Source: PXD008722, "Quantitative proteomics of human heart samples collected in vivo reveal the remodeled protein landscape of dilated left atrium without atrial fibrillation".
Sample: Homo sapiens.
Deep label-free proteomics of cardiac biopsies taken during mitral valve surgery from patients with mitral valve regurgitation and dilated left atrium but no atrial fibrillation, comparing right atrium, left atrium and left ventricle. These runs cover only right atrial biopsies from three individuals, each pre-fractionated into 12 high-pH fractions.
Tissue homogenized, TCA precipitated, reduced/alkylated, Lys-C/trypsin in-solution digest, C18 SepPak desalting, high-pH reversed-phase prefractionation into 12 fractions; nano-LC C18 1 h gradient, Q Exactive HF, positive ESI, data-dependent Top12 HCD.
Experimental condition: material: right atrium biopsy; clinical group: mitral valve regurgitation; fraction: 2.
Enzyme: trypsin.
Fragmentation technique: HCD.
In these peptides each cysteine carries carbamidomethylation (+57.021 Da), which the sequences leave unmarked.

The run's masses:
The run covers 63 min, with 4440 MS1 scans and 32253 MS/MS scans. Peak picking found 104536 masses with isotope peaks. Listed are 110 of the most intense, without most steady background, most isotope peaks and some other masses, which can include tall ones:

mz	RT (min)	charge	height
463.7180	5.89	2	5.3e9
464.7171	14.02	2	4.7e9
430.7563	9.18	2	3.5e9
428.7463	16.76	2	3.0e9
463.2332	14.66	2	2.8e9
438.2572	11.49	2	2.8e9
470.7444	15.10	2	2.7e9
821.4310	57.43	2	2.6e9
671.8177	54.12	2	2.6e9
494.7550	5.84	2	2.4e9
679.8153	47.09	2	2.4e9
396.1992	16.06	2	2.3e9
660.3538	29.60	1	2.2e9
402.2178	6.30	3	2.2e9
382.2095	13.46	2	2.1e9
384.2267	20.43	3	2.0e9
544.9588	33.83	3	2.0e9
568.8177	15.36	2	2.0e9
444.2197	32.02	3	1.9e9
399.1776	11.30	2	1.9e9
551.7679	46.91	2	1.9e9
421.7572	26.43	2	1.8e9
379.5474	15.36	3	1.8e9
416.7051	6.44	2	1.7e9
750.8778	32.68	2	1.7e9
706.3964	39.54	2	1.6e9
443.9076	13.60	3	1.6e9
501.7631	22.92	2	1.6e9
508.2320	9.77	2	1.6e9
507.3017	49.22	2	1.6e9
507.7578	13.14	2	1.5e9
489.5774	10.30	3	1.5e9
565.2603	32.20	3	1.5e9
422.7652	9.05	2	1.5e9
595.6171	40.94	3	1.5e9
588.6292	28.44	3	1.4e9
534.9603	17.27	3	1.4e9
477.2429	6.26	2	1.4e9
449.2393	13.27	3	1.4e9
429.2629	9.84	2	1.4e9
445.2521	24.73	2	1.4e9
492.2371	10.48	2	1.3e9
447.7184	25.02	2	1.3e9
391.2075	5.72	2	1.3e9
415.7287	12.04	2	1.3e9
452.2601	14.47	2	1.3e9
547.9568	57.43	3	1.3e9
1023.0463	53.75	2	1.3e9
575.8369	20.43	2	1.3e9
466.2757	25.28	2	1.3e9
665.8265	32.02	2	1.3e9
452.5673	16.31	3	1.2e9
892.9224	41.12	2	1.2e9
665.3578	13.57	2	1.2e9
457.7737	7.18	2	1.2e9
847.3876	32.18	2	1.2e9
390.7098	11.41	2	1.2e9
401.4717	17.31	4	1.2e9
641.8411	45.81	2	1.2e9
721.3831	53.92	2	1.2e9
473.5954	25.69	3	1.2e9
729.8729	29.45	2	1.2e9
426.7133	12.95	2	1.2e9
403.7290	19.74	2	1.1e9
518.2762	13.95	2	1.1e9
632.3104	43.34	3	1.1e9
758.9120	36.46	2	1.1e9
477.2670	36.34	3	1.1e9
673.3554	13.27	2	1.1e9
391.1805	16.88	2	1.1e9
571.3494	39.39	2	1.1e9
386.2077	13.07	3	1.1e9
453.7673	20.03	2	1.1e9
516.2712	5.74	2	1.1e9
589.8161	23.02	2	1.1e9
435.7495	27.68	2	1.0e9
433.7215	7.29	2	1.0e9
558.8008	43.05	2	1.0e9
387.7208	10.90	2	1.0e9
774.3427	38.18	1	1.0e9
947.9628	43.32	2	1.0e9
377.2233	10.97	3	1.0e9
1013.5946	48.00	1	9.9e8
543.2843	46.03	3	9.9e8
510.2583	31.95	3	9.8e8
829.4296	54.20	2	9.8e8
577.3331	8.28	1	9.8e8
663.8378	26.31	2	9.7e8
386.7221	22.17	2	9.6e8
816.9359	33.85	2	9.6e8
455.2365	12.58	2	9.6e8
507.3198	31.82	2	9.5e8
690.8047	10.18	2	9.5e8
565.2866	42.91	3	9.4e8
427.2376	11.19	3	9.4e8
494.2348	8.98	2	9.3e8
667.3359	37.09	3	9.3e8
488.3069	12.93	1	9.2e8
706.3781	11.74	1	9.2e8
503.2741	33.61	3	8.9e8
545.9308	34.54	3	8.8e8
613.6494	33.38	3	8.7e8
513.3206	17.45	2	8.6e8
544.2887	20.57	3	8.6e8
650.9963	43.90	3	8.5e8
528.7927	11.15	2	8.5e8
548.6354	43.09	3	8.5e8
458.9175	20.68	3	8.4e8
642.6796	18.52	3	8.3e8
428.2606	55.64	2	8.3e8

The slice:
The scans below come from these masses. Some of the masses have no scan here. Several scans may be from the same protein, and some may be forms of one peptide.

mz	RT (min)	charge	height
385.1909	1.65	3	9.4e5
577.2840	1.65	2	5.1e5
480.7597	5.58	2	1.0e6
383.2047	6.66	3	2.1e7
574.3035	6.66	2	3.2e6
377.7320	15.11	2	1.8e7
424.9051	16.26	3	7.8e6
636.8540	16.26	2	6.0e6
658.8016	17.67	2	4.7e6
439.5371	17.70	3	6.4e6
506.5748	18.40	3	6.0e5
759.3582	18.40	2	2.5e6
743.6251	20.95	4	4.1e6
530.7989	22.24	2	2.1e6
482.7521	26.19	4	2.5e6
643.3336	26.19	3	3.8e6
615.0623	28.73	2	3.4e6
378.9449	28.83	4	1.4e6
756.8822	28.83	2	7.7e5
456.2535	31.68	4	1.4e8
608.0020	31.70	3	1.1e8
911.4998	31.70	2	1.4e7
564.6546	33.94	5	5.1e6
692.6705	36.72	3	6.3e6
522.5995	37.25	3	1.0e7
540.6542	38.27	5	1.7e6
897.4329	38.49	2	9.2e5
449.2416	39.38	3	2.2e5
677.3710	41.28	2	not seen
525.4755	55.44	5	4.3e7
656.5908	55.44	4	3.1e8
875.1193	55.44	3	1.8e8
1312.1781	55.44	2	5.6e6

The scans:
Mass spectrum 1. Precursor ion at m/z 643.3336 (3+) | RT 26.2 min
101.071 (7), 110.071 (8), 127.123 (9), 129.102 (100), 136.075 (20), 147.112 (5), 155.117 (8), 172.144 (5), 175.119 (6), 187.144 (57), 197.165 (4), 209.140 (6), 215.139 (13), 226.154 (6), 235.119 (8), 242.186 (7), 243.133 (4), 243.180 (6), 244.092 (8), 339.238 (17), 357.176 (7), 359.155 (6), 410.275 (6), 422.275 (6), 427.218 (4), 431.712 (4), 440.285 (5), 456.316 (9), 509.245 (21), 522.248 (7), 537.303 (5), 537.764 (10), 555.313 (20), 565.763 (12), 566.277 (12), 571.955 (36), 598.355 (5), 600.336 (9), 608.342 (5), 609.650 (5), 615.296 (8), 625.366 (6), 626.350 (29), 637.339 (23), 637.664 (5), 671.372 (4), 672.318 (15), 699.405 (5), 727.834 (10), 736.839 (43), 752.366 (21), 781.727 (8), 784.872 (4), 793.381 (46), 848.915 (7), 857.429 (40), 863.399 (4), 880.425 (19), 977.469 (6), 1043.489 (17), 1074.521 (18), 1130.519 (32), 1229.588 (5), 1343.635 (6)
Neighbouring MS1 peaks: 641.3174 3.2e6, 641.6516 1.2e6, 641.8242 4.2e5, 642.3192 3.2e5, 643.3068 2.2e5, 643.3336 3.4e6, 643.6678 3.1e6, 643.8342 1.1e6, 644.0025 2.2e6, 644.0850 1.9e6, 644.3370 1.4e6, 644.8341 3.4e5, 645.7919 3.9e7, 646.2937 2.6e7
Ranked matches:
#1 TLKIENVSYQDKGNYR (very high)
Peak labels:
m/z 175.119: y1
m/z 509.245: y4
m/z 637.339: y5
m/z 752.366: y6
m/z 880.425: y7
m/z 1043.489: y8
m/z 522.248: y8++
m/z 1130.519: y9
m/z 565.763: y9++
m/z 1229.588: y10
m/z 615.296: y10++
m/z 1343.635: y11
m/z 672.318: y11++
m/z 736.839: y12++
m/z 793.381: y13++
m/z 857.429: y14++
m/z 571.955: y14+++
m/z 609.650: y15+++
m/z 215.139: b2
m/z 456.316: b4
m/z 699.405: b6
m/z 863.399: y7-NH3
m/z 431.712: y7-H2O++
m/z 727.834: y12-H2O++
m/z 784.872: y13-NH3++
m/z 848.915: y14-NH3++
m/z 187.144: a2
m/z 242.186: internal LK
m/z 243.133: internal IE
m/z 244.092: internal EN
m/z 357.176: internal IEN
m/z 101.071: Imm-Q
m/z 136.075: Imm-Y

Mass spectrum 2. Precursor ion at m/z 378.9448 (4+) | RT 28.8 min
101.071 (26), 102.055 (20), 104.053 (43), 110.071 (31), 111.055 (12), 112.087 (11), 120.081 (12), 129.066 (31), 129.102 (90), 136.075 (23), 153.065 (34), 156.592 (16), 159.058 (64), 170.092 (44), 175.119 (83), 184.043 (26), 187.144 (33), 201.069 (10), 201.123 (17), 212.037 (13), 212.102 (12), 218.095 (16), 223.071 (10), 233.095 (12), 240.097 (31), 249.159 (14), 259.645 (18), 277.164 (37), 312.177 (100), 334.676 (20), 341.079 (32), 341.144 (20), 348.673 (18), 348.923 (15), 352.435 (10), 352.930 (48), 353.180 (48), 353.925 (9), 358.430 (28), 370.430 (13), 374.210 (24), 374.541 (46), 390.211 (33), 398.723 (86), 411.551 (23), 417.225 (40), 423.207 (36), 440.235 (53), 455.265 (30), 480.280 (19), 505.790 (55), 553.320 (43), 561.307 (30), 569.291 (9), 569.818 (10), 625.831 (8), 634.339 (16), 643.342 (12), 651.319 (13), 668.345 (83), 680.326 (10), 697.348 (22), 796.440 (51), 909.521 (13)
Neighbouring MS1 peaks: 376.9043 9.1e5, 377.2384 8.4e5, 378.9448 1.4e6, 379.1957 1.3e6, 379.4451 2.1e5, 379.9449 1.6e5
Ranked matches:
#1 NMEQTIKDLQHR (very high)
Peak labels:
m/z 175.119: y1
m/z 312.177: y2
m/z 156.592: y2++
m/z 440.235: y3
m/z 553.320: y4
m/z 277.164: y4++
m/z 668.345: y5
m/z 334.676: y5++
m/z 796.440: y6
m/z 398.723: y6++
m/z 909.521: y7
m/z 455.265: y7++
m/z 505.790: y8++
m/z 569.818: y9++
m/z 634.339: y10++
m/z 423.207: b7++
m/z 651.319: y5-NH3
m/z 390.211: y6-NH3++
m/z 561.307: y9-NH3++
m/z 625.831: y10-NH3++
m/z 218.095: a2
m/z 101.071: Imm-Q
m/z 102.055: Imm-E
m/z 104.053: Imm-M
m/z 110.071: Imm-H
m/z 112.087: Imm-R-NH3

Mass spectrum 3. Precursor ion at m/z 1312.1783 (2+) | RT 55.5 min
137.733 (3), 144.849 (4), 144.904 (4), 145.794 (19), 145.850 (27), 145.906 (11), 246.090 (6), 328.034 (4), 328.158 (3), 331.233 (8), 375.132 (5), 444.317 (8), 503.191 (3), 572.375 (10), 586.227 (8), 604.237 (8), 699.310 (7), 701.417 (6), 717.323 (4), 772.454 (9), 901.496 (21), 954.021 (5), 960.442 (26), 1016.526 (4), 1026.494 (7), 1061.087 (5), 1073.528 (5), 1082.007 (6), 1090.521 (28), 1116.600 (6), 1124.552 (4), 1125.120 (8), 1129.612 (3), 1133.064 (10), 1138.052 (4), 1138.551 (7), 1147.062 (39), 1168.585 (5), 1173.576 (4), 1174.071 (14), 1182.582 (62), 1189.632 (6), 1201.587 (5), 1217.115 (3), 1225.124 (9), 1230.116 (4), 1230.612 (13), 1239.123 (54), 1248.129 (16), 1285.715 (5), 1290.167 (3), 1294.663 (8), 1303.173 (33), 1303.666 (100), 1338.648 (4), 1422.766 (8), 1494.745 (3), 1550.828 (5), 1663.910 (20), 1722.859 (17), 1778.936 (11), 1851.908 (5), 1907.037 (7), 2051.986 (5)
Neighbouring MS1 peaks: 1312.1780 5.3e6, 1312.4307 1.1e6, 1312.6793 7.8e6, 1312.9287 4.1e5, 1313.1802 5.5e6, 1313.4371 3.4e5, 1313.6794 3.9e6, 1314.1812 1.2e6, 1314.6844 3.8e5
Compared with scan 2, the neutral mass is about 1110.59 Da heavier. Moved by the same mass: that scan's y1 to 1285.715 (y11 here), y2 to 1422.766 (y12 here), y3 to 1550.828 (y13 here), y4 to 1663.910 (y14 here), y5 to 1778.936 (y15 here).
Ranked matches:
#1 NMEQTIKDLQHRLDEAEQIALK (very high)
Peak labels:
m/z 331.233: y3
m/z 444.317: y4
m/z 572.375: y5
m/z 701.417: y6
m/z 772.454: y7
m/z 901.496: y8
m/z 1016.526: y9
m/z 1129.612: y10
m/z 1285.715: y11
m/z 1422.766: y12
m/z 1550.828: y13
m/z 1663.910: y14
m/z 1778.936: y15
m/z 1907.037: y16
m/z 954.021: y16++
m/z 1061.087: y18++
m/z 1125.120: y19++
m/z 1189.632: y20++
m/z 246.090: b2
m/z 375.132: b3
m/z 503.191: b4
m/z 604.237: b5
m/z 717.323: b6
m/z 960.442: b8
m/z 1073.528: b9
m/z 1201.587: b10
m/z 1338.648: b11
m/z 1494.745: b12
m/z 1722.859: b14
m/z 1851.908: b15
m/z 2051.986: b17
m/z 1026.494: b17++
m/z 1090.521: b18++
m/z 1147.062: b19++
m/z 1182.582: b20++
m/z 1239.123: b21++
m/z 1116.600: y19-NH3++
m/z 586.227: b5-H2O
m/z 699.310: b6-H2O
m/z 1082.007: b18-NH3++
m/z 1138.052: b19-H2O++
m/z 1138.551: b19-NH3++
m/z 1173.576: b20-H2O++
m/z 1174.071: b20-NH3++
m/z 1230.116: b21-H2O++
m/z 1230.612: b21-NH3++
m/z 1303.173: parent-H2O++
m/z 1303.666: parent-NH3++

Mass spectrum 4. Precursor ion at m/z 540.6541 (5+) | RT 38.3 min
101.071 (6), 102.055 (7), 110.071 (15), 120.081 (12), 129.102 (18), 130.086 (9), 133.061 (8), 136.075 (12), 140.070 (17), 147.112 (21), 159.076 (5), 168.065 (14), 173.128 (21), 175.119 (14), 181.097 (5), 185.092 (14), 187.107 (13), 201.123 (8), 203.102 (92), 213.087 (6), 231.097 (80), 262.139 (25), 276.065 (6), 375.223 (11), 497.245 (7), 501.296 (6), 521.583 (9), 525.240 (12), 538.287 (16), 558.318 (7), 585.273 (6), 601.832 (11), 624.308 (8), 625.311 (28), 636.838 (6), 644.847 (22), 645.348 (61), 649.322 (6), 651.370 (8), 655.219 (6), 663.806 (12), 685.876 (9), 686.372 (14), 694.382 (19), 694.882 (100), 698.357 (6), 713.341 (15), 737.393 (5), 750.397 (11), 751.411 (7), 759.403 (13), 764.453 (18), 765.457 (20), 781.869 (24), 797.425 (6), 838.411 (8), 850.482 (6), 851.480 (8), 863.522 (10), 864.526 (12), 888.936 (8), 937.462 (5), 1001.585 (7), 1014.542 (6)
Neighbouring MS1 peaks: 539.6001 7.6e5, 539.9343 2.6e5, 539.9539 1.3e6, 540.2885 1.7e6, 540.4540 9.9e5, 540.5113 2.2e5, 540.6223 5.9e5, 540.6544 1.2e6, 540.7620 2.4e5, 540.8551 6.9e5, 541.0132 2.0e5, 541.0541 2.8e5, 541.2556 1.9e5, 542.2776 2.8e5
Ranked matches:
#1 FTMDCVAPTIHVYEHHENRWR at M+1 (high)
Peak labels:
m/z 175.119: y1
m/z 663.806: y9++
m/z 713.341: y10++
m/z 781.869: y11++
m/z 521.583: y11+++
m/z 838.411: y12++
m/z 888.936: y13++
m/z 937.462: y14++
m/z 625.311: y14+++
m/z 655.219: b5
m/z 102.055: Imm-E
m/z 110.071: Imm-H
m/z 120.081: Imm-F
m/z 136.075: Imm-Y

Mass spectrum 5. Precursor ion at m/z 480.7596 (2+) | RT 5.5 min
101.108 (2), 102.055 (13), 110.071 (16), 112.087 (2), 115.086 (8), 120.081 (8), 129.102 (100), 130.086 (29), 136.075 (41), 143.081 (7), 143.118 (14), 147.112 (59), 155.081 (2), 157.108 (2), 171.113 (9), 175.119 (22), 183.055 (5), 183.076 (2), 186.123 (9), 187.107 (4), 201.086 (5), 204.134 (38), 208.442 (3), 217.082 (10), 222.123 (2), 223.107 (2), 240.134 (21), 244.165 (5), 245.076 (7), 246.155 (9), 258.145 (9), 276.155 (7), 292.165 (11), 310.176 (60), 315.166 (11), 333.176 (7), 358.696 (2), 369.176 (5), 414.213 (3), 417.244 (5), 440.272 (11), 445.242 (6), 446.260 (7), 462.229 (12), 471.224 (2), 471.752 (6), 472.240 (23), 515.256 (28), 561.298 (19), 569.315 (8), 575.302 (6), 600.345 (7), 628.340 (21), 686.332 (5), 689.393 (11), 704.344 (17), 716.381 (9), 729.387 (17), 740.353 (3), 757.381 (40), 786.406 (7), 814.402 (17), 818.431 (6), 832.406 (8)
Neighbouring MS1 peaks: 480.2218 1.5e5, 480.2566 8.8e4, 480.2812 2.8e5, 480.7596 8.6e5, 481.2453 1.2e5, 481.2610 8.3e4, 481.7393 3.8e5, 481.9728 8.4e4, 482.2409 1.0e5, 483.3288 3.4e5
Ranked matches:
#1 RQTEIEGK (very high)
Peak labels:
m/z 147.112: y1
m/z 204.134: y2
m/z 333.176: y3
m/z 446.260: y4
m/z 575.302: y5
m/z 515.256: b4
m/z 628.340: b5
m/z 757.381: b6
m/z 814.402: b7
m/z 129.102: y1-H2O
m/z 130.086: y1-NH3
m/z 186.123: y2-H2O
m/z 187.107: y2-NH3
m/z 315.166: y3-H2O
m/z 740.353: b6-NH3
m/z 600.345: a5
m/z 729.387: a6
m/z 786.406: a7
m/z 471.752: parent-H2O++
m/z 472.240: parent-NH3++
m/z 101.108: Imm-K
m/z 102.055: Imm-E
m/z 112.087: Imm-R-NH3

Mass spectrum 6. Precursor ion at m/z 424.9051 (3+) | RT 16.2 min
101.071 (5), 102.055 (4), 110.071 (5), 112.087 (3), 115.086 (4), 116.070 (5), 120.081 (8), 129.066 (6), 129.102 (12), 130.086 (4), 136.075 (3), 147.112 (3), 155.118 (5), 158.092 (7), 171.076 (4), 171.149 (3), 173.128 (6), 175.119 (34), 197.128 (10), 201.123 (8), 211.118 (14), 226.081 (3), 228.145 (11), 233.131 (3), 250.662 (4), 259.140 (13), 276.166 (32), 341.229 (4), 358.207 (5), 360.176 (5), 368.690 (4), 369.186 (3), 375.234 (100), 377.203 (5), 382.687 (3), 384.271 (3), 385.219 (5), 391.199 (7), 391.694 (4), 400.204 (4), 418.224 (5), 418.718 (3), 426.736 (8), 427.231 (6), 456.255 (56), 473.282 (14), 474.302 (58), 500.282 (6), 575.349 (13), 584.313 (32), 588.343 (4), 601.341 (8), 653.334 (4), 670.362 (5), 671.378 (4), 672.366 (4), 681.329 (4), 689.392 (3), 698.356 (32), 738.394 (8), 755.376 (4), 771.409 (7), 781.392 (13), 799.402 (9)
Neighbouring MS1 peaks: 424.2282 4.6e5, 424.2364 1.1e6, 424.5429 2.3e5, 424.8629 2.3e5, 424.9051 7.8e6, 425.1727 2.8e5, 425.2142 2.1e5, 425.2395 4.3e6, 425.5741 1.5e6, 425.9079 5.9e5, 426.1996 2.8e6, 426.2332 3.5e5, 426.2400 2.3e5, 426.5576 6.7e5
Ranked matches:
#1 ARIDQNTVVTR (very high)
Peak labels:
m/z 175.119: y1
m/z 276.166: y2
m/z 375.234: y3
m/z 474.302: y4
m/z 575.349: y5
m/z 689.392: y6
m/z 228.145: b2
m/z 341.229: b3
m/z 456.255: b4
m/z 584.313: b5
m/z 698.356: b6
m/z 799.402: b7
m/z 400.204: b7++
m/z 158.092: y1-NH3
m/z 259.140: y2-NH3
m/z 358.207: y3-NH3
m/z 671.378: y6-H2O
m/z 672.366: y6-NH3
m/z 211.118: b2-NH3
m/z 681.329: b6-NH3
m/z 781.392: b7-H2O
m/z 391.199: b7-H2O++
m/z 391.694: b7-NH3++
m/z 670.362: a6
m/z 771.409: a7
m/z 173.128: internal TV-CO
m/z 201.123: internal TV
m/z 385.219: internal RID
m/z 101.071: Imm-Q
m/z 112.087: Imm-R-NH3

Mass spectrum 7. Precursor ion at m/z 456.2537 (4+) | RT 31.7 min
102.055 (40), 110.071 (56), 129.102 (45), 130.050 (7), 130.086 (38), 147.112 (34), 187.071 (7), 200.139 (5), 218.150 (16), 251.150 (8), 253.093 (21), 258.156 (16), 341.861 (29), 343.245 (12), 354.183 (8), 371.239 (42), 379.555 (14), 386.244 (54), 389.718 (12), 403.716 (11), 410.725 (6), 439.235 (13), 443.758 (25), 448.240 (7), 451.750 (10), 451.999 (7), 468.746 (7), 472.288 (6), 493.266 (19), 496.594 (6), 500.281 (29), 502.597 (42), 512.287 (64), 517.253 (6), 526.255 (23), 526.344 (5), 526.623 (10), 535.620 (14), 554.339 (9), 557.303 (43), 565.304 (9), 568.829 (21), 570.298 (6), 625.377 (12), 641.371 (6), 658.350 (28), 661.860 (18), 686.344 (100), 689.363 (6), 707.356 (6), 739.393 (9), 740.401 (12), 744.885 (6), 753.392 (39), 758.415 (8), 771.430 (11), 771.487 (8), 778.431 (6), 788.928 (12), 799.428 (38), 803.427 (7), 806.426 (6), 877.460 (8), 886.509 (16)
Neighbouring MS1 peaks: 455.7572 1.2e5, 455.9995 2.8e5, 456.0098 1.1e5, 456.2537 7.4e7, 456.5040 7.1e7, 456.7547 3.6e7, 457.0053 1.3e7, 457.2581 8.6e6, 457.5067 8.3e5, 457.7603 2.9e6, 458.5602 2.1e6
Ranked matches:
#1 RTLEGELHDLRGQVAK (very high)
Peak labels:
m/z 147.112: y1
m/z 218.150: y2
m/z 771.487: y7
m/z 386.244: y7++
m/z 886.509: y8
m/z 443.758: y8++
m/z 512.287: y9++
m/z 341.861: y9+++
m/z 568.829: y10++
m/z 379.555: y10+++
m/z 661.860: y12++
m/z 258.156: b2
m/z 371.239: b3
m/z 500.281: b4
m/z 557.303: b5
m/z 686.344: b6
m/z 799.428: b7
m/z 468.746: b8++
m/z 526.255: b9++
m/z 689.363: b12++
m/z 753.392: b13++
m/z 502.597: b13+++
m/z 535.620: b14+++
m/z 129.102: y1-H2O
m/z 130.086: y1-NH3
m/z 200.139: y2-H2O
m/z 641.371: y6-NH3
m/z 517.253: b9-H2O++
m/z 744.885: b13-NH3++
m/z 343.245: a3
m/z 472.288: a4
m/z 658.350: a6
m/z 771.430: a7
m/z 451.750: parent-H2O++++
m/z 451.999: parent-NH3++++
m/z 187.071: internal EG
m/z 251.150: internal LH
m/z 253.093: internal HD
m/z 102.055: Imm-E
m/z 110.071: Imm-H

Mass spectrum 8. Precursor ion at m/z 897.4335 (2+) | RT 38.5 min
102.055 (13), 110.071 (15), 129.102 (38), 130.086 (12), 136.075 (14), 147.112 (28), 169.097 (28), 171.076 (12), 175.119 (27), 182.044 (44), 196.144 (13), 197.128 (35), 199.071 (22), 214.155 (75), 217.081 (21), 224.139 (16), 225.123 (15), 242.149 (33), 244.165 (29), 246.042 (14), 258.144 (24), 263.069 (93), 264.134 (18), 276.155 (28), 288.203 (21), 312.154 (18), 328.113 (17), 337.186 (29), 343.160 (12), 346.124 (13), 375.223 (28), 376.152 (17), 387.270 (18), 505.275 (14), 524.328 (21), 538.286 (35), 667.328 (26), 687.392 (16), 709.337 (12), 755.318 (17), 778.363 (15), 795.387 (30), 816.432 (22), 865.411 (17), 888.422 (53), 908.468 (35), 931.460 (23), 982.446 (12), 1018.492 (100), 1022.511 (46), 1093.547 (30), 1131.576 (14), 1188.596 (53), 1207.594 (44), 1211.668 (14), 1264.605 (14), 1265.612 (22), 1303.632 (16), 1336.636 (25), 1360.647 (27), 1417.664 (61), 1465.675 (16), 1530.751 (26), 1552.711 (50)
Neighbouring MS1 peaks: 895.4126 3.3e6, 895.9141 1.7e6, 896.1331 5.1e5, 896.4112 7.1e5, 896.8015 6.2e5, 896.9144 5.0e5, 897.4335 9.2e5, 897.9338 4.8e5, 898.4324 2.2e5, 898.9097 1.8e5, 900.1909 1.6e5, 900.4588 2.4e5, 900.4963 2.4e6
Ranked matches:
#1 QLSEENANLQEYVEK (very high)
Peak labels:
m/z 147.112: y1
m/z 276.155: y2
m/z 375.223: y3
m/z 538.286: y4
m/z 667.328: y5
m/z 795.387: y6
m/z 908.468: y7
m/z 1022.511: y8
m/z 1093.547: y9
m/z 1207.594: y10
m/z 1336.636: y11
m/z 1465.675: y12
m/z 1552.711: y13
m/z 242.149: b2
m/z 129.102: y1-H2O
m/z 130.086: y1-NH3
m/z 258.144: y2-H2O
m/z 778.363: y6-NH3
m/z 224.139: b2-H2O
m/z 225.123: b2-NH3
m/z 312.154: b3-NH3
m/z 755.318: b7-NH3
m/z 982.446: b9-NH3
m/z 214.155: a2
m/z 888.422: parent-H2O++
m/z 199.071: internal SE-H2O
m/z 217.081: internal SE
m/z 328.113: internal SEE-H2O
m/z 346.124: internal SEE
m/z 102.055: Imm-E
m/z 136.075: Imm-Y

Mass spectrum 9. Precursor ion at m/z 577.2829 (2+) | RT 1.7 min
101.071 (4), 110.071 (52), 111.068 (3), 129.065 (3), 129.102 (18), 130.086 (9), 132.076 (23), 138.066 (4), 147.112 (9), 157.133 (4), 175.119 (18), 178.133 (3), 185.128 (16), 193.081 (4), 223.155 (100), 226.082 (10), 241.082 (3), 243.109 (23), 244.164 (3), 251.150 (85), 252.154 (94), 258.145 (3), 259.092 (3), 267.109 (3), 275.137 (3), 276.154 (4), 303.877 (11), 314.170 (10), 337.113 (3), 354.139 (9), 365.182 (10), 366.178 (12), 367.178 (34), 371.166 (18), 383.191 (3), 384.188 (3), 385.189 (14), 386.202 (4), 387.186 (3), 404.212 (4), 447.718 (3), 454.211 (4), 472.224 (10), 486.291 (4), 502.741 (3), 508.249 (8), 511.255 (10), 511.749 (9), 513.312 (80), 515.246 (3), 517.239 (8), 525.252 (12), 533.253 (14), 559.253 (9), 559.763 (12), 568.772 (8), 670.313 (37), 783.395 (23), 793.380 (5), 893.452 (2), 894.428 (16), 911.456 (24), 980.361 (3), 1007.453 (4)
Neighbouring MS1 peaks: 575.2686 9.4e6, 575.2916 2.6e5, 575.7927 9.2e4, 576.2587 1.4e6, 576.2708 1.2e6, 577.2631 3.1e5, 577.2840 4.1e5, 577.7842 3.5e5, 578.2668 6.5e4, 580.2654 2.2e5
Ranked matches:
#1 NQQIHEQEK (very high)
Peak labels:
m/z 147.112: y1
m/z 276.154: y2
m/z 404.212: y3
m/z 533.253: y4
m/z 670.313: y5
m/z 783.395: y6
m/z 911.456: y7
m/z 243.109: b2
m/z 371.166: b3
m/z 1007.453: b8
m/z 129.102: y1-H2O
m/z 130.086: y1-NH3
m/z 258.145: y2-H2O
m/z 386.202: y3-H2O
m/z 387.186: y3-NH3
m/z 515.246: y4-H2O
m/z 893.452: y7-H2O
m/z 894.428: y7-NH3
m/z 447.718: y7-NH3++
m/z 511.255: y8-H2O++
m/z 511.749: y8-NH3++
m/z 226.082: b2-NH3
m/z 354.139: b3-NH3
m/z 568.772: parent-NH3++
m/z 508.249: internal QIHE
m/z 101.071: Imm-Q
m/z 110.071: Imm-H

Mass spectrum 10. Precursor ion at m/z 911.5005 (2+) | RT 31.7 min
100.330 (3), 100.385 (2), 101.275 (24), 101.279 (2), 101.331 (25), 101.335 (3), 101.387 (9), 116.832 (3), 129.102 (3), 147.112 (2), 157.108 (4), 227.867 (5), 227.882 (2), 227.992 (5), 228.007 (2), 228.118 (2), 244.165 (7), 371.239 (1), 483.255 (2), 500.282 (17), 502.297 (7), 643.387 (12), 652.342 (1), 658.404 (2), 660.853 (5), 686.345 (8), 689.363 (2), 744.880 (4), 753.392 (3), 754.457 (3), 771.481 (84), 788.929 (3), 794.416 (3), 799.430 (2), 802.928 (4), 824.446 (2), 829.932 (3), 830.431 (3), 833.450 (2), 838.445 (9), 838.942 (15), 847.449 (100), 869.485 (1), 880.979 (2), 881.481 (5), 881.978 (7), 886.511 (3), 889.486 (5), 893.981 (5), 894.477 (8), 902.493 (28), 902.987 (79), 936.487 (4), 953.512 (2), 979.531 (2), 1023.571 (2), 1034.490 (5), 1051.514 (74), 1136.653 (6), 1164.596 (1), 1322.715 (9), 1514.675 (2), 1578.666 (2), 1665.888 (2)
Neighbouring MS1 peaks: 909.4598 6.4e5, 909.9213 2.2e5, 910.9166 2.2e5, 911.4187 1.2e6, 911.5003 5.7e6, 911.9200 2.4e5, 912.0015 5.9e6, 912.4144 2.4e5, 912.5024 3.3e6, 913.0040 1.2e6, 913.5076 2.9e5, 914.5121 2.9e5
The same neutral mass as scan 7, at another charge and at about the same time. The peaks in common include scan 7's b4, b6, b7, b12++, b13++, y1, y7 and y8.
Ranked matches:
#1 RTLEGELHDLRGQVAK (very high)
Peak labels:
m/z 147.112: y1
m/z 502.297: y5
m/z 658.404: y6
m/z 771.481: y7
m/z 886.511: y8
m/z 1023.571: y9
m/z 1136.653: y10
m/z 1322.715: y12
m/z 1665.888: y15
m/z 833.450: y15++
m/z 371.239: b3
m/z 500.282: b4
m/z 686.345: b6
m/z 799.430: b7
m/z 936.487: b8
m/z 1051.514: b9
m/z 1164.596: b10
m/z 660.853: b11++
m/z 689.363: b12++
m/z 753.392: b13++
m/z 802.928: b14++
m/z 838.445: b15++
m/z 129.102: y1-H2O
m/z 754.457: y7-NH3
m/z 869.485: y8-NH3
m/z 824.446: y15-H2O++
m/z 483.255: b4-NH3
m/z 1034.490: b9-NH3
m/z 652.342: b11-NH3++
m/z 744.880: b13-NH3++
m/z 794.416: b14-NH3++
m/z 829.932: b15-NH3++
m/z 902.493: parent-H2O++
m/z 902.987: parent-NH3++
m/z 830.431: b15-NH3++ M+1
m/z 838.942: b15++ M+1

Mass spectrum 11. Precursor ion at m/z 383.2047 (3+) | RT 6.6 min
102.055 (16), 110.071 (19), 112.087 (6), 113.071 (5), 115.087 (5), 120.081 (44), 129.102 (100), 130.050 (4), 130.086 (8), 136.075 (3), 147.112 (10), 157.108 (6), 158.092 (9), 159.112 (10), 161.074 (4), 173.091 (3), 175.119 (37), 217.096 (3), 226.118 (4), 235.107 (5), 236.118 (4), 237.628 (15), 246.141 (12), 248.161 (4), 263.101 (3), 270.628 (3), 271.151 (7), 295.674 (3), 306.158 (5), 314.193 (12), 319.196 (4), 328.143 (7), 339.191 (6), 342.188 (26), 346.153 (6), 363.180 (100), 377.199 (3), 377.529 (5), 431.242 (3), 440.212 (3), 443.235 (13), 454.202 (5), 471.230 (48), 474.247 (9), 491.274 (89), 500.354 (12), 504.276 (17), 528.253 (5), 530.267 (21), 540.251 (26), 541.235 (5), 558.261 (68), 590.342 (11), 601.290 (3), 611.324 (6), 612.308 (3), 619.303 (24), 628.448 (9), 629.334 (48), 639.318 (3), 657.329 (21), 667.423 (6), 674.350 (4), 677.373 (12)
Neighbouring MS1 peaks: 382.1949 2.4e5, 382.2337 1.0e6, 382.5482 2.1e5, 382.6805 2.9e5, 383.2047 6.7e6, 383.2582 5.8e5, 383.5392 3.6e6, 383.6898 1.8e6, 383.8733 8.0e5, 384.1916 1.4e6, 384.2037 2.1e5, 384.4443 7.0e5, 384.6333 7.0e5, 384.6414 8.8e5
Ranked matches:
#1 RNAESVKGMR (very high)
Peak labels:
m/z 175.119: y1
m/z 306.158: y2
m/z 363.180: y3
m/z 491.274: y4
m/z 246.141: y4++
m/z 590.342: y5
m/z 295.674: y5++
m/z 677.373: y6
m/z 339.191: y6++
m/z 271.151: b2
m/z 342.188: b3
m/z 471.230: b4
m/z 236.118: b4++
m/z 558.261: b5
m/z 657.329: b6
m/z 157.108: y1-H2O
m/z 158.092: y1-NH3
m/z 346.153: y3-NH3
m/z 474.247: y4-NH3
m/z 237.628: y4-NH3++
m/z 454.202: b4-NH3
m/z 540.251: b5-H2O
m/z 541.235: b5-NH3
m/z 270.628: b5-H2O++
m/z 639.318: b6-H2O
m/z 314.193: a3
m/z 443.235: a4
m/z 530.267: a5
m/z 629.334: a6
m/z 377.199: parent-H2O+++
m/z 377.529: parent-NH3+++
m/z 102.055: Imm-E
m/z 112.087: Imm-R-NH3

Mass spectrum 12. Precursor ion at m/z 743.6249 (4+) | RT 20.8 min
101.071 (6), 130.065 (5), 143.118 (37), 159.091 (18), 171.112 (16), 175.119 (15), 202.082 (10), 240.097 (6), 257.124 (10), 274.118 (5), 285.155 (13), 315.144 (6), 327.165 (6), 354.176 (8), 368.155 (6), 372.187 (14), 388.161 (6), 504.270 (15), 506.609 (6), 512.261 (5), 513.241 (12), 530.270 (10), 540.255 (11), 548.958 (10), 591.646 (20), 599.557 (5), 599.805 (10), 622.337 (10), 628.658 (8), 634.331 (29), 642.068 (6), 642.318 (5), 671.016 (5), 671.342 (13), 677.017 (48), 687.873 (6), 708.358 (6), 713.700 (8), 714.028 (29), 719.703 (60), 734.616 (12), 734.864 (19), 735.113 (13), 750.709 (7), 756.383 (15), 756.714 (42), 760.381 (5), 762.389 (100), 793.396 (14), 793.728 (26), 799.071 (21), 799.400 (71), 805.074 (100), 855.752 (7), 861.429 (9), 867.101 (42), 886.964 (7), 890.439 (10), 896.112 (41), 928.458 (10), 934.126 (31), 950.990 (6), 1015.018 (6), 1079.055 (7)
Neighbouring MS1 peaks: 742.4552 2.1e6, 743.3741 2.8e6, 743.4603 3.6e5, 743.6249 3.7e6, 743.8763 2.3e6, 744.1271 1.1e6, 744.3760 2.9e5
Ranked matches:
#1 GLNSWQQQQQQQQQPRPPPRQQER at M+1 (very high)
Peak labels:
m/z 175.119: y1
m/z 504.270: y8++
m/z 548.958: y13+++
m/z 886.964: y14++
m/z 591.646: y14+++
m/z 950.990: y15++
m/z 634.331: y15+++
m/z 1015.018: y16++
m/z 677.017: y16+++
m/z 1079.055: y17++
m/z 719.703: y17+++
m/z 762.389: y18+++
m/z 805.074: y19+++
m/z 867.101: y20+++
m/z 896.112: y21+++
m/z 934.126: y22+++
m/z 171.112: b2
m/z 285.155: b3
m/z 372.187: b4
m/z 622.337: y10-NH3++
m/z 354.176: b4-H2O
m/z 540.255: b5-H2O
m/z 143.118: a2
m/z 202.082: internal NS
m/z 257.124: internal QQ
m/z 274.118: internal SW
m/z 315.144: internal WQ
m/z 388.161: internal NSW
m/z 513.241: internal QQQQ
m/z 101.071: Imm-Q
m/z 159.091: Imm-W

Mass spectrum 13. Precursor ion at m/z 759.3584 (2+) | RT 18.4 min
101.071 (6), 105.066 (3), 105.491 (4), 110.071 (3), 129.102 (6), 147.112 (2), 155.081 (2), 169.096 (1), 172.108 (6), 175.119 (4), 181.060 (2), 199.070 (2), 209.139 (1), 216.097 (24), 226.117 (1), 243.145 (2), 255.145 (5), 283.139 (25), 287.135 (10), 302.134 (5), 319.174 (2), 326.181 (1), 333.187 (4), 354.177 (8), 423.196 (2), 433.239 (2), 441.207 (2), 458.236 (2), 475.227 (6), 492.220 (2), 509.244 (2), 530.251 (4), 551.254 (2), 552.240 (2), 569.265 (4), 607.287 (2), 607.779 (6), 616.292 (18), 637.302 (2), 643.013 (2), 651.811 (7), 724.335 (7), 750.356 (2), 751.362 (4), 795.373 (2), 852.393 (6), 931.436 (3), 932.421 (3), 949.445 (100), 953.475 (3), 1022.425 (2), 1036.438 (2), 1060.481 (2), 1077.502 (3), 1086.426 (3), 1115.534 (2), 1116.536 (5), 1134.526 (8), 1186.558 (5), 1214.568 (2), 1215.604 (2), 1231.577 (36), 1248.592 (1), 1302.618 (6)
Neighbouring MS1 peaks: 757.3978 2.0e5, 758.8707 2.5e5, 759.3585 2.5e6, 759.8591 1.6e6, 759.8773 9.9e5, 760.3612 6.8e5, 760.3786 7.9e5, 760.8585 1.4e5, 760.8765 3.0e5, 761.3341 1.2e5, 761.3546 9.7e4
Ranked matches:
#1 SQAPGQPGASQW(+3.99)GSR (high)
Peak labels:
m/z 175.119: y1
m/z 319.174: y3
m/z 509.244: y4
m/z 637.302: y5
m/z 724.335: y6
m/z 795.373: y7
m/z 852.393: y8
m/z 949.445: y9
m/z 475.227: y9++
m/z 1077.502: y10
m/z 1134.526: y11
m/z 1231.577: y12
m/z 616.292: y12++
m/z 1302.618: y13
m/z 651.811: y13++
m/z 216.097: b2
m/z 287.135: b3
m/z 441.207: b5
m/z 569.265: b6
m/z 492.220: y4-NH3
m/z 931.436: y9-H2O
m/z 932.421: y9-NH3
m/z 1060.481: y10-NH3
m/z 530.251: y10-H2O++
m/z 607.287: y12-H2O++
m/z 607.779: y12-NH3++
m/z 199.070: b2-NH3
m/z 423.196: b5-H2O
m/z 551.254: b6-H2O
m/z 552.240: b6-NH3
m/z 750.356: parent-H2O++
m/z 155.081: internal PG
m/z 169.096: internal AP
m/z 226.117: internal QP
m/z 283.139: internal PGQ
m/z 354.177: internal QAPG
m/z 101.071: Imm-Q

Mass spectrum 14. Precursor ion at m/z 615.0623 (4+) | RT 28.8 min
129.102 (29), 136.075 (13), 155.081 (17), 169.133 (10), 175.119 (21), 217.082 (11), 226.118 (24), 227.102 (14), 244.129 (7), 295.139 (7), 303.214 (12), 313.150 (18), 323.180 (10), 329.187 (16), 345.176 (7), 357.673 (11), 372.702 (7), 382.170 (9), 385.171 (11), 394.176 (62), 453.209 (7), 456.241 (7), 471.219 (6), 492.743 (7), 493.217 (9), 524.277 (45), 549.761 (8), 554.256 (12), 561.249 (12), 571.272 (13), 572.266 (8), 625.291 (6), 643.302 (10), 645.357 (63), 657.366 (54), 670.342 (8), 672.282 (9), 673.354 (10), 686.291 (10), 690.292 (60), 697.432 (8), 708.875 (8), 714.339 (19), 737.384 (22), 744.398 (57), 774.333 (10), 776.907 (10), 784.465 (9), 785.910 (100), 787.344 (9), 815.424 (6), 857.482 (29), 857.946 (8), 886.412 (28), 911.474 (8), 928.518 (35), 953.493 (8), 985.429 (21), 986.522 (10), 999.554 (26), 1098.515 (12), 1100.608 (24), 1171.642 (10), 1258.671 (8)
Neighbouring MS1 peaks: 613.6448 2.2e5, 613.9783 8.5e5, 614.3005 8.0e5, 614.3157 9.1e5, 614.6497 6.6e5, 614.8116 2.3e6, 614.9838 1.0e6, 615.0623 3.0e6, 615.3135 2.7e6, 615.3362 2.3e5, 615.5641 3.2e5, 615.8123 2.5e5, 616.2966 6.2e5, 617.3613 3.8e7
Ranked matches:
#1 TDKTDEPVPGASSATAALSPQEKR at M+1 (very high)
Peak labels:
m/z 175.119: y1
m/z 303.214: y2
m/z 657.366: y5
m/z 329.187: y5++
m/z 744.398: y6
m/z 372.702: y6++
m/z 857.482: y7
m/z 928.518: y8
m/z 999.554: y9
m/z 1100.608: y10
m/z 1171.642: y11
m/z 1258.671: y12
m/z 673.354: y13++
m/z 708.875: y14++
m/z 737.384: y15++
m/z 785.910: y16++
m/z 524.277: y16+++
m/z 217.082: b2
m/z 345.176: b3
m/z 561.249: b5
m/z 690.292: b6
m/z 787.344: b7
m/z 394.176: b7++
m/z 886.412: b8
m/z 643.302: b13++
m/z 776.907: y16-H2O++
m/z 672.282: b6-H2O
m/z 385.171: b7-H2O++
m/z 155.081: internal PG
m/z 226.118: internal PQ
m/z 227.102: internal EP
m/z 244.129: internal DK
m/z 295.139: internal SPQ-H2O
m/z 313.150: internal SPQ
m/z 471.219: internal PGASSA

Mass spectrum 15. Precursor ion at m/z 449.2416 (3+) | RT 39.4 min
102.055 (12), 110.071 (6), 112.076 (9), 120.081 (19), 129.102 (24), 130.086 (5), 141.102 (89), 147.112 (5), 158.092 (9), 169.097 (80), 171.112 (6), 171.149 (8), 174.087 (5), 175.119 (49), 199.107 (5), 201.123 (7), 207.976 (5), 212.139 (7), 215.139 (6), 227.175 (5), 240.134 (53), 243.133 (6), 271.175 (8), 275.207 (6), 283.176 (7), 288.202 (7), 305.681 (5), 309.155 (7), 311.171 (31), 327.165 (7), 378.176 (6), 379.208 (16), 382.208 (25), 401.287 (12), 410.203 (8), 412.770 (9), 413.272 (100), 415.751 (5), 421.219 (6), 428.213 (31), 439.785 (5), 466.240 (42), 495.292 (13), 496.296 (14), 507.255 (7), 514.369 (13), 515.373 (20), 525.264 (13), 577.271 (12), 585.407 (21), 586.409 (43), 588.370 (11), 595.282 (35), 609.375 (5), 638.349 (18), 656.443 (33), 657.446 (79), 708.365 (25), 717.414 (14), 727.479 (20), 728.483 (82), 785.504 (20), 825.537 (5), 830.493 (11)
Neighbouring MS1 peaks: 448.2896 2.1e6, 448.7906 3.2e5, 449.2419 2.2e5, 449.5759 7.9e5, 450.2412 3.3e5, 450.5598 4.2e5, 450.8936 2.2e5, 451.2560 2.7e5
Ranked matches:
#1 TPTQPLLESGFR (very high)
Peak labels:
m/z 175.119: y1
m/z 379.208: y3
m/z 466.240: y4
m/z 595.282: y5
m/z 708.365: y6
m/z 199.107: b2
m/z 428.213: b4
m/z 525.264: b5
m/z 638.349: b6
m/z 158.092: y1-NH3
m/z 577.271: y5-H2O
m/z 410.203: b4-H2O
m/z 507.255: b5-H2O
m/z 171.112: a2
m/z 309.155: internal PTQ-H2O
m/z 327.165: internal PTQ
m/z 102.055: Imm-E
m/z 120.081: Imm-F

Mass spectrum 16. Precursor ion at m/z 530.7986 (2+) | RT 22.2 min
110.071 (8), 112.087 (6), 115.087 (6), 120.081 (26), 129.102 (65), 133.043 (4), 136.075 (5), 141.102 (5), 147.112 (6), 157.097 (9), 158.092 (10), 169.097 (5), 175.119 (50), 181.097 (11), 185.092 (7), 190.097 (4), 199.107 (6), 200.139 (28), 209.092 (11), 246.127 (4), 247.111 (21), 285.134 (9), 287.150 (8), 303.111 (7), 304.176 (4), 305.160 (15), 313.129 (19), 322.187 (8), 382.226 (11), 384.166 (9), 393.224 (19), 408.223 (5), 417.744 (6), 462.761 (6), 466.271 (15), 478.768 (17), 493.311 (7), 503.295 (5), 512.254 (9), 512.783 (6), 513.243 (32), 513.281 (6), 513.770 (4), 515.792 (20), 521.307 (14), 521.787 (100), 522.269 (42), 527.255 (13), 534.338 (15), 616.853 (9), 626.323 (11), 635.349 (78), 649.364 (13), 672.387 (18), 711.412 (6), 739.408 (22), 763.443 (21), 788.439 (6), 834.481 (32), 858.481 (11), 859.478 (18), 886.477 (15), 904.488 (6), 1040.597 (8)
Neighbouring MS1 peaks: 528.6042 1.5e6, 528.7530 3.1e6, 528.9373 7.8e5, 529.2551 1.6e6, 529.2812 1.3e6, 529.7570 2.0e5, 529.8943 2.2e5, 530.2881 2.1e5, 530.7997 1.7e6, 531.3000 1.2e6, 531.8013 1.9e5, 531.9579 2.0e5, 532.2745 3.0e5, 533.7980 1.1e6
Ranked matches:
#1 SPARDVIFR (very high)
Peak labels:
m/z 175.119: y1
m/z 322.187: y2
m/z 534.338: y4
m/z 649.364: y5
m/z 185.092: b2
m/z 527.255: b5
m/z 626.323: b6
m/z 739.408: b7
m/z 886.477: b8
m/z 158.092: y1-NH3
m/z 304.176: y2-H2O
m/z 305.160: y2-NH3
m/z 788.439: y6-NH3
m/z 859.478: y7-NH3
m/z 478.768: y8-NH3++
m/z 157.097: a2
m/z 711.412: a7
m/z 858.481: a8
m/z 521.787: parent-H2O++
m/z 112.087: Imm-R-NH3
m/z 120.081: Imm-F

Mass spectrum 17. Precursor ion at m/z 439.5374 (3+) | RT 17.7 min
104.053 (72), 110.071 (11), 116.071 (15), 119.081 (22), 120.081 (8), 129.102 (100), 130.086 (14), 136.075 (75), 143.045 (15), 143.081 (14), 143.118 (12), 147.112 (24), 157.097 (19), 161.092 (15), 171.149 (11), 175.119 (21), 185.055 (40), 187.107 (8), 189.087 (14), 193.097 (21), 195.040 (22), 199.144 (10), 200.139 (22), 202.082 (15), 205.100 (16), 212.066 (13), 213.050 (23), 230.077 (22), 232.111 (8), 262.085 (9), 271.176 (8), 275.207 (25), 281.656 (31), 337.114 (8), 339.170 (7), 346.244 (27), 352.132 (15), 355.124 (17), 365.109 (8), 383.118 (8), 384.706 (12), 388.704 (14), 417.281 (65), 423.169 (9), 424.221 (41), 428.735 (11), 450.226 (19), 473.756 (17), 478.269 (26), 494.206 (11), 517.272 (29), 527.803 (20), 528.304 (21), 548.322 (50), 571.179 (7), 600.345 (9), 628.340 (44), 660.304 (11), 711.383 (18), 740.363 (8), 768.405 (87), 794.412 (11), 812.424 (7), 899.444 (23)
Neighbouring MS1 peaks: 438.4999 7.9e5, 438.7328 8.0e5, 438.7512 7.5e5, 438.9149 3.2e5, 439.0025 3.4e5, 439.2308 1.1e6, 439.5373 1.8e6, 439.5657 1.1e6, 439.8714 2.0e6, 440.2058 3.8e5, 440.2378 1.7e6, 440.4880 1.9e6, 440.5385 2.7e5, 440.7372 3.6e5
Ranked matches:
#1 DNSTMGYMAAKK (very high)
Peak labels:
m/z 147.112: y1
m/z 275.207: y2
m/z 346.244: y3
m/z 417.281: y4
m/z 548.322: y5
m/z 711.383: y6
m/z 768.405: y7
m/z 384.706: y7++
m/z 899.444: y8
m/z 450.226: y8++
m/z 230.077: b2
m/z 129.102: y1-H2O
m/z 130.086: y1-NH3
m/z 212.066: b2-H2O
m/z 213.050: b2-NH3
m/z 202.082: a2
m/z 143.081: internal AA
m/z 161.092: internal ST-CO
m/z 189.087: internal ST
m/z 200.139: internal AK
m/z 271.176: internal AAK
m/z 352.132: internal MGY
m/z 423.169: internal GYMA
m/z 104.053: Imm-M
m/z 136.075: Imm-Y

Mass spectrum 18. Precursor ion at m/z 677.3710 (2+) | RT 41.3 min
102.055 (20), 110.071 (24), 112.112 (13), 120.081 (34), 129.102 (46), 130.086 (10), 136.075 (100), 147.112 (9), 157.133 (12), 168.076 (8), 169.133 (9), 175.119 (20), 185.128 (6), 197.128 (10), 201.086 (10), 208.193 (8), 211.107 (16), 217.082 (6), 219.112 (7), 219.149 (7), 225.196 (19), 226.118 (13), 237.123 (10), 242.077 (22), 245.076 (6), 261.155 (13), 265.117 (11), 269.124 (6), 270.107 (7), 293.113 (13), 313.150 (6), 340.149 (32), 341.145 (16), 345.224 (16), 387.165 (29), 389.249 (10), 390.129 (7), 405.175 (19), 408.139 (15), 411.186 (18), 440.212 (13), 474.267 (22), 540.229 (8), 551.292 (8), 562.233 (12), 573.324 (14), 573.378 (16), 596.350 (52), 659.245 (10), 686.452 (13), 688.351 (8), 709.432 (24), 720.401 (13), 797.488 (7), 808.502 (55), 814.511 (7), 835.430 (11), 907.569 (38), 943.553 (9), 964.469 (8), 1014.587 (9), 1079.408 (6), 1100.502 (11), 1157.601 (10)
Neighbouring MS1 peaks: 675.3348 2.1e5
Ranked matches:
#1 LD(-18.01)EAEQLALKGGK (low)
#2 LD(-18.01)EAEQIALKGGK (low)
Peak labels (best match):
m/z 147.112: y1
m/z 261.155: y3
m/z 389.249: y4
m/z 686.452: y7
m/z 814.511: y8
m/z 943.553: y9
m/z 1014.587: y10
m/z 211.107: b2
m/z 340.149: b3
m/z 411.186: b4
m/z 540.229: b5
m/z 129.102: y1-H2O
m/z 130.086: y1-NH3
m/z 797.488: y8-NH3
m/z 102.055: Imm-E

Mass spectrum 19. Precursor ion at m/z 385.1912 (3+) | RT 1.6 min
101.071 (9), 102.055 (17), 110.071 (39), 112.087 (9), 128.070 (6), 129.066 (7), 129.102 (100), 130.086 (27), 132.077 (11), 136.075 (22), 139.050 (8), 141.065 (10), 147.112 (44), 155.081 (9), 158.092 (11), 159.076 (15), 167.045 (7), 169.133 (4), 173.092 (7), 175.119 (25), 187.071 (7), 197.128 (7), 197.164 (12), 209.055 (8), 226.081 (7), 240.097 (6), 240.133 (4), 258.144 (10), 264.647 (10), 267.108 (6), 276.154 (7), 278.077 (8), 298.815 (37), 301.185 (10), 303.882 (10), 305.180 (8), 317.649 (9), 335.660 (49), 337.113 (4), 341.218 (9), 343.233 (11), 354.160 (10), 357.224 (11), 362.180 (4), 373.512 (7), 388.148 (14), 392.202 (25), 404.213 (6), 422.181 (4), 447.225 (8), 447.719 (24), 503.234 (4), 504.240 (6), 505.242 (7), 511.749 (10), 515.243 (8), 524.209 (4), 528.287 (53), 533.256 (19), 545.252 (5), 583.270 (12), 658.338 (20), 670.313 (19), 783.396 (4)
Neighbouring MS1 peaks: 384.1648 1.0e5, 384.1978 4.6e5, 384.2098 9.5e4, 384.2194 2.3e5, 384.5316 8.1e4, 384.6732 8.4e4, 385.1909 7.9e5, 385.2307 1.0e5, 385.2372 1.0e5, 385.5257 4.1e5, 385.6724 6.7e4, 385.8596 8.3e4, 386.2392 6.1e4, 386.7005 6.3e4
The same neutral mass as scan 9, in a different charge state and at about the same time. The peaks in common include that scan's y1, y2, y3, y4, y5 and y6.
Ranked matches:
#1 NQQIHEQEK (very high)
Peak labels:
m/z 147.112: y1
m/z 276.154: y2
m/z 404.213: y3
m/z 533.256: y4
m/z 670.313: y5
m/z 335.660: y5++
m/z 783.396: y6
m/z 392.202: y6++
m/z 129.102: y1-H2O
m/z 130.086: y1-NH3
m/z 258.144: y2-H2O
m/z 515.243: y4-H2O
m/z 447.225: y7-H2O++
m/z 447.719: y7-NH3++
m/z 511.749: y8-NH3++
m/z 226.081: b2-NH3
m/z 524.209: internal HEQE
m/z 101.071: Imm-Q
m/z 102.055: Imm-E
m/z 110.071: Imm-H

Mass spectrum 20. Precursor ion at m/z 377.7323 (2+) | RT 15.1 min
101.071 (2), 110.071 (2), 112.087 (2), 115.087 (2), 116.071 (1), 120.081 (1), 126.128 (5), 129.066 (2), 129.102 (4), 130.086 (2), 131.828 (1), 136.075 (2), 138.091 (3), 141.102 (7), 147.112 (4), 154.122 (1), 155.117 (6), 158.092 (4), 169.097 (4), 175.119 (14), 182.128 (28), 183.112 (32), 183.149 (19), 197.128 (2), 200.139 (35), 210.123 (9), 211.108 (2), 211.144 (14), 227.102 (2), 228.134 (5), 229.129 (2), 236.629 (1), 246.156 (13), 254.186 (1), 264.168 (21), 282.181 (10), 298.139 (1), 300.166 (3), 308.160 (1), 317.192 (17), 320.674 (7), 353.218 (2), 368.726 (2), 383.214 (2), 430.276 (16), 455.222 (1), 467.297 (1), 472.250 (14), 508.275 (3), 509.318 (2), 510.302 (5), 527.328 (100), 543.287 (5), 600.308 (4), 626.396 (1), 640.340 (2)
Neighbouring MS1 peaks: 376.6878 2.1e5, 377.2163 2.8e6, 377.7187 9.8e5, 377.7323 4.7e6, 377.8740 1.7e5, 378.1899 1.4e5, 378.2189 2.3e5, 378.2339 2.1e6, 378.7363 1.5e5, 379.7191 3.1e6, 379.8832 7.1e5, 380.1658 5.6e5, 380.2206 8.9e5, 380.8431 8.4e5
Ranked matches:
#1 QVPLAAR (very high)
Peak labels:
m/z 175.119: y1
m/z 246.156: y2
m/z 317.192: y3
m/z 430.276: y4
m/z 527.328: y5
m/z 264.168: y5++
m/z 626.396: y6
m/z 228.134: b2
m/z 158.092: y1-NH3
m/z 229.129: y2-NH3
m/z 300.166: y3-NH3
m/z 510.302: y5-NH3
m/z 210.123: b2-H2O
m/z 211.108: b2-NH3
m/z 308.160: b3-NH3
m/z 101.071: a1
m/z 200.139: a2
m/z 368.726: parent-H2O++
m/z 183.149: internal PL-CO
m/z 197.128: internal VP
m/z 211.144: internal PL
m/z 282.181: internal PLA
m/z 353.218: internal PLAA
m/z 112.087: Imm-R-NH3

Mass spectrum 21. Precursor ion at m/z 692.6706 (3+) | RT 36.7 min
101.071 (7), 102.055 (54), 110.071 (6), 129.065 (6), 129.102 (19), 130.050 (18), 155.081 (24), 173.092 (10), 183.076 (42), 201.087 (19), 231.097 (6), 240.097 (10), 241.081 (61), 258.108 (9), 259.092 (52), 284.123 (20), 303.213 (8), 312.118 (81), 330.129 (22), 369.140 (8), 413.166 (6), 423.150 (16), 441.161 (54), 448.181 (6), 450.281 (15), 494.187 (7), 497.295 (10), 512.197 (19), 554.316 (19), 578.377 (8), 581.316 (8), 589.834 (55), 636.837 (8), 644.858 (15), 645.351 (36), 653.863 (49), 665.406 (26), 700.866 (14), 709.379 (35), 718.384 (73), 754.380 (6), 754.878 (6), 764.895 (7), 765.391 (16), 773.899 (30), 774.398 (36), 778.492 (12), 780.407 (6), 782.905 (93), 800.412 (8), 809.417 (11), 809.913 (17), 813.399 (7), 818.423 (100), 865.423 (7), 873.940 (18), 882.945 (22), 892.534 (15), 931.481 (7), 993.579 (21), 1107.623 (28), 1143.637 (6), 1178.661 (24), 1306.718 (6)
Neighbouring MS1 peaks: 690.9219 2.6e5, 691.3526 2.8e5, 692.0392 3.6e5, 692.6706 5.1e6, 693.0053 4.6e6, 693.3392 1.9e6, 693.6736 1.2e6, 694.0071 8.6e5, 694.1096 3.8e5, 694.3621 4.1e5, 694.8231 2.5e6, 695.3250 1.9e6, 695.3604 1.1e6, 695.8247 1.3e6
Ranked matches:
#1 (-17.03)-QAEEAEEQANTNLSKFRK (very high)
Peak labels:
m/z 303.213: y2
m/z 450.281: y3
m/z 578.377: y4
m/z 665.406: y5
m/z 778.492: y6
m/z 892.534: y7
m/z 993.579: y8
m/z 497.295: y8++
m/z 1107.623: y9
m/z 554.316: y9++
m/z 1178.661: y10
m/z 589.834: y10++
m/z 1306.718: y11
m/z 653.863: y11++
m/z 718.384: y12++
m/z 782.905: y13++
m/z 818.423: y14++
m/z 882.945: y15++
m/z 183.076: b2
m/z 312.118: b3
m/z 441.161: b4
m/z 512.197: b5
m/z 129.102: y1-H2O
m/z 581.316: y10-NH3++
m/z 644.858: y11-H2O++
m/z 645.351: y11-NH3++
m/z 709.379: y12-H2O++
m/z 773.899: y13-H2O++
m/z 774.398: y13-NH3++
m/z 809.417: y14-H2O++
m/z 809.913: y14-NH3++
m/z 873.940: y15-H2O++
m/z 423.150: b4-H2O
m/z 494.187: b5-H2O
m/z 155.081: a2
m/z 284.123: a3
m/z 413.166: a4
m/z 173.092: internal AE-CO
m/z 201.087: internal AE
m/z 231.097: internal EE-CO
m/z 240.097: internal EQ-H2O
m/z 241.081: internal EE-H2O
m/z 258.108: internal EQ
m/z 259.092: internal EE
m/z 330.129: internal AEE
m/z 101.071: Imm-Q
m/z 102.055: Imm-E

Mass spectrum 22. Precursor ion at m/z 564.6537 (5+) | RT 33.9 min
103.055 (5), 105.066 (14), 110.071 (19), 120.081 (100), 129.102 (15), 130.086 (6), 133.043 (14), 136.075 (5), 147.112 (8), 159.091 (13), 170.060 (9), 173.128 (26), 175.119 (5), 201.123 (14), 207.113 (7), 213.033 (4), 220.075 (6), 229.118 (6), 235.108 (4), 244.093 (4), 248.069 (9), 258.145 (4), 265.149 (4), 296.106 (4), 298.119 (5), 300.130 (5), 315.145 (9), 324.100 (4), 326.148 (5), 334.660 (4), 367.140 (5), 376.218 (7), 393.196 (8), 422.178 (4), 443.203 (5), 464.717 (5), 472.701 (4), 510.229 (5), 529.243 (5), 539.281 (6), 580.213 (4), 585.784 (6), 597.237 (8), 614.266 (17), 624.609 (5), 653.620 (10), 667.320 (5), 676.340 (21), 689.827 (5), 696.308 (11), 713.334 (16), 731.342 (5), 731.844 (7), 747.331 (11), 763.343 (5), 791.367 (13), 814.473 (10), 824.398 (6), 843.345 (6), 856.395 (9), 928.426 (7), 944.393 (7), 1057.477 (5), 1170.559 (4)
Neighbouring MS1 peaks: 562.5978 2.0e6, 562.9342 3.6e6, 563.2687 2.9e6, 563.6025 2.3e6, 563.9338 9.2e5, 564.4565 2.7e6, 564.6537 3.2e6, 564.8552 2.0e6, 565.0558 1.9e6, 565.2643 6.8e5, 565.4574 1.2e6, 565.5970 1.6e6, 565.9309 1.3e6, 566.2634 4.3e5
Ranked matches:
#1 WQEGNVFSCSVM(+15.99)HEALHN(+0.98)HYTQK (very high)
Peak labels:
m/z 147.112: y1
m/z 376.218: y3
m/z 539.281: y4
m/z 676.340: y5
m/z 791.367: y6
m/z 928.426: y7
m/z 464.717: y7++
m/z 689.827: y11++
m/z 763.343: y12++
m/z 856.395: y14++
m/z 624.609: y15+++
m/z 653.620: y16+++
m/z 315.145: b2
m/z 129.102: y1-H2O
m/z 130.086: y1-NH3
m/z 258.145: y2-NH3
m/z 731.342: y12-CH4SO++
m/z 824.398: y14-CH4SO++
m/z 298.119: b2-NH3
m/z 597.237: b5-H2O
m/z 696.308: b6-H2O
m/z 207.113: internal FS-CO
m/z 220.075: internal SC-CO
m/z 235.108: internal FS
m/z 248.069: internal SC
m/z 110.071: Imm-H
m/z 120.081: Imm-F
m/z 133.043: Imm-C(cam)
m/z 136.075: Imm-Y
m/z 159.091: Imm-W
m/z 731.844: y12-CH4SO++ M+1

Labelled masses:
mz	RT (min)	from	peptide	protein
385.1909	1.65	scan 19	NQQIHEQEK	MTUS2
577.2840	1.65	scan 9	NQQIHEQEK	MTUS2
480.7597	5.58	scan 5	RQTEIEGK	PALM2AKAP2
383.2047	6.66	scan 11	RNAESVKGMR	MYH6 (or a close relative)
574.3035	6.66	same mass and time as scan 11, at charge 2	RNAESVKGMR	MYH6 (or a close relative)
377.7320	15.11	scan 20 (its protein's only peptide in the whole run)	QVPLAAR	PPM1F (rests on one peptide)
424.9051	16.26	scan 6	ARIDQNTVVTR	MTUS2
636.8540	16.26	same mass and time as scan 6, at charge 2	ARIDQNTVVTR	MTUS2
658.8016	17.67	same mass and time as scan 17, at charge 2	DNSTMGYMAAKK	HSP90AA1
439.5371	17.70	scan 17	DNSTMGYMAAKK	HSP90AA1
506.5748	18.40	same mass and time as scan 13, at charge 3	SQAPGQPGASQW(+3.99)GSR	DAZAP1
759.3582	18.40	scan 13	SQAPGQPGASQW(+3.99)GSR	DAZAP1
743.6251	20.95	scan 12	GLNSWQQQQQQQQQPRPPPRQQER at M+1	TNS1
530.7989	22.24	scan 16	SPARDVIFR	TNS1
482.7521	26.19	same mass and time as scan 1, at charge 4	TLKIENVSYQDKGNYR	CHL1
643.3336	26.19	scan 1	TLKIENVSYQDKGNYR	CHL1
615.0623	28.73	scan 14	TDKTDEPVPGASSATAALSPQEKR at M+1	TNS1
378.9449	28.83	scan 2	NMEQTIKDLQHR	MYH6 (or a close relative)
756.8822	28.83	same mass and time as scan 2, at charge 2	NMEQTIKDLQHR	MYH6 (or a close relative)
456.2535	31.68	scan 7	RTLEGELHDLRGQVAK	LMNA
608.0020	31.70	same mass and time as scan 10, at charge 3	RTLEGELHDLRGQVAK	LMNA
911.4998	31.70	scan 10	RTLEGELHDLRGQVAK	LMNA
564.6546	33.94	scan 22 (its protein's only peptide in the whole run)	WQEGNVFSCSVM(+15.99)HEALHN(+0.98)HYTQK	IGHG4 (rests on one peptide)
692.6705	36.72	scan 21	(-17.03)-QAEEAEEQANTNLSKFRK	MYH6 (or a close relative)
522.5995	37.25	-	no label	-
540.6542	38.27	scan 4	FTMDCVAPTIHVYEHHENRWR at M+1	EMC8
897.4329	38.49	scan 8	QLSEENANLQEYVEK	MTUS2
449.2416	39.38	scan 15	TPTQPLLESGFR	TNS1
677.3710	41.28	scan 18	LD(-18.01)EAEQLALKGGK (I or L uncertain)	MYH6 (or a close relative)
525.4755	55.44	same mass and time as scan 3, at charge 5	NMEQTIKDLQHRLDEAEQIALK	MYH6 (or a close relative)
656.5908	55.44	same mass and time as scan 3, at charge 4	NMEQTIKDLQHRLDEAEQIALK	MYH6 (or a close relative)
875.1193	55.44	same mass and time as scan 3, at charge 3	NMEQTIKDLQHRLDEAEQIALK	MYH6 (or a close relative)
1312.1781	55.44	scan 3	NMEQTIKDLQHRLDEAEQIALK	MYH6 (or a close relative)

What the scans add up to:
- Scans 2, 3, 11, 18 and 21: 5 peptides of Myosin-6 (MYH6, P13533). These scans cover residues 1787-1811, 1834-1843 and 1883-1900 of its 1939 residues. Each could also come from a close relative.
- Scans 6, 8, 9 and 19: 3 peptides of Microtubule-associated tumor suppressor candidate 2 (MTUS2, Q5JR59). These scans cover residues 1250-1258 and 1289-1314 of its 1369 residues.
- Scans 12, 14, 15 and 16: 4 peptides of Tensin-1 (TNS1, Q9HBL0). These scans cover residues 382-390, 540-563, 771-794 and 1209-1220 of its 1839 residues.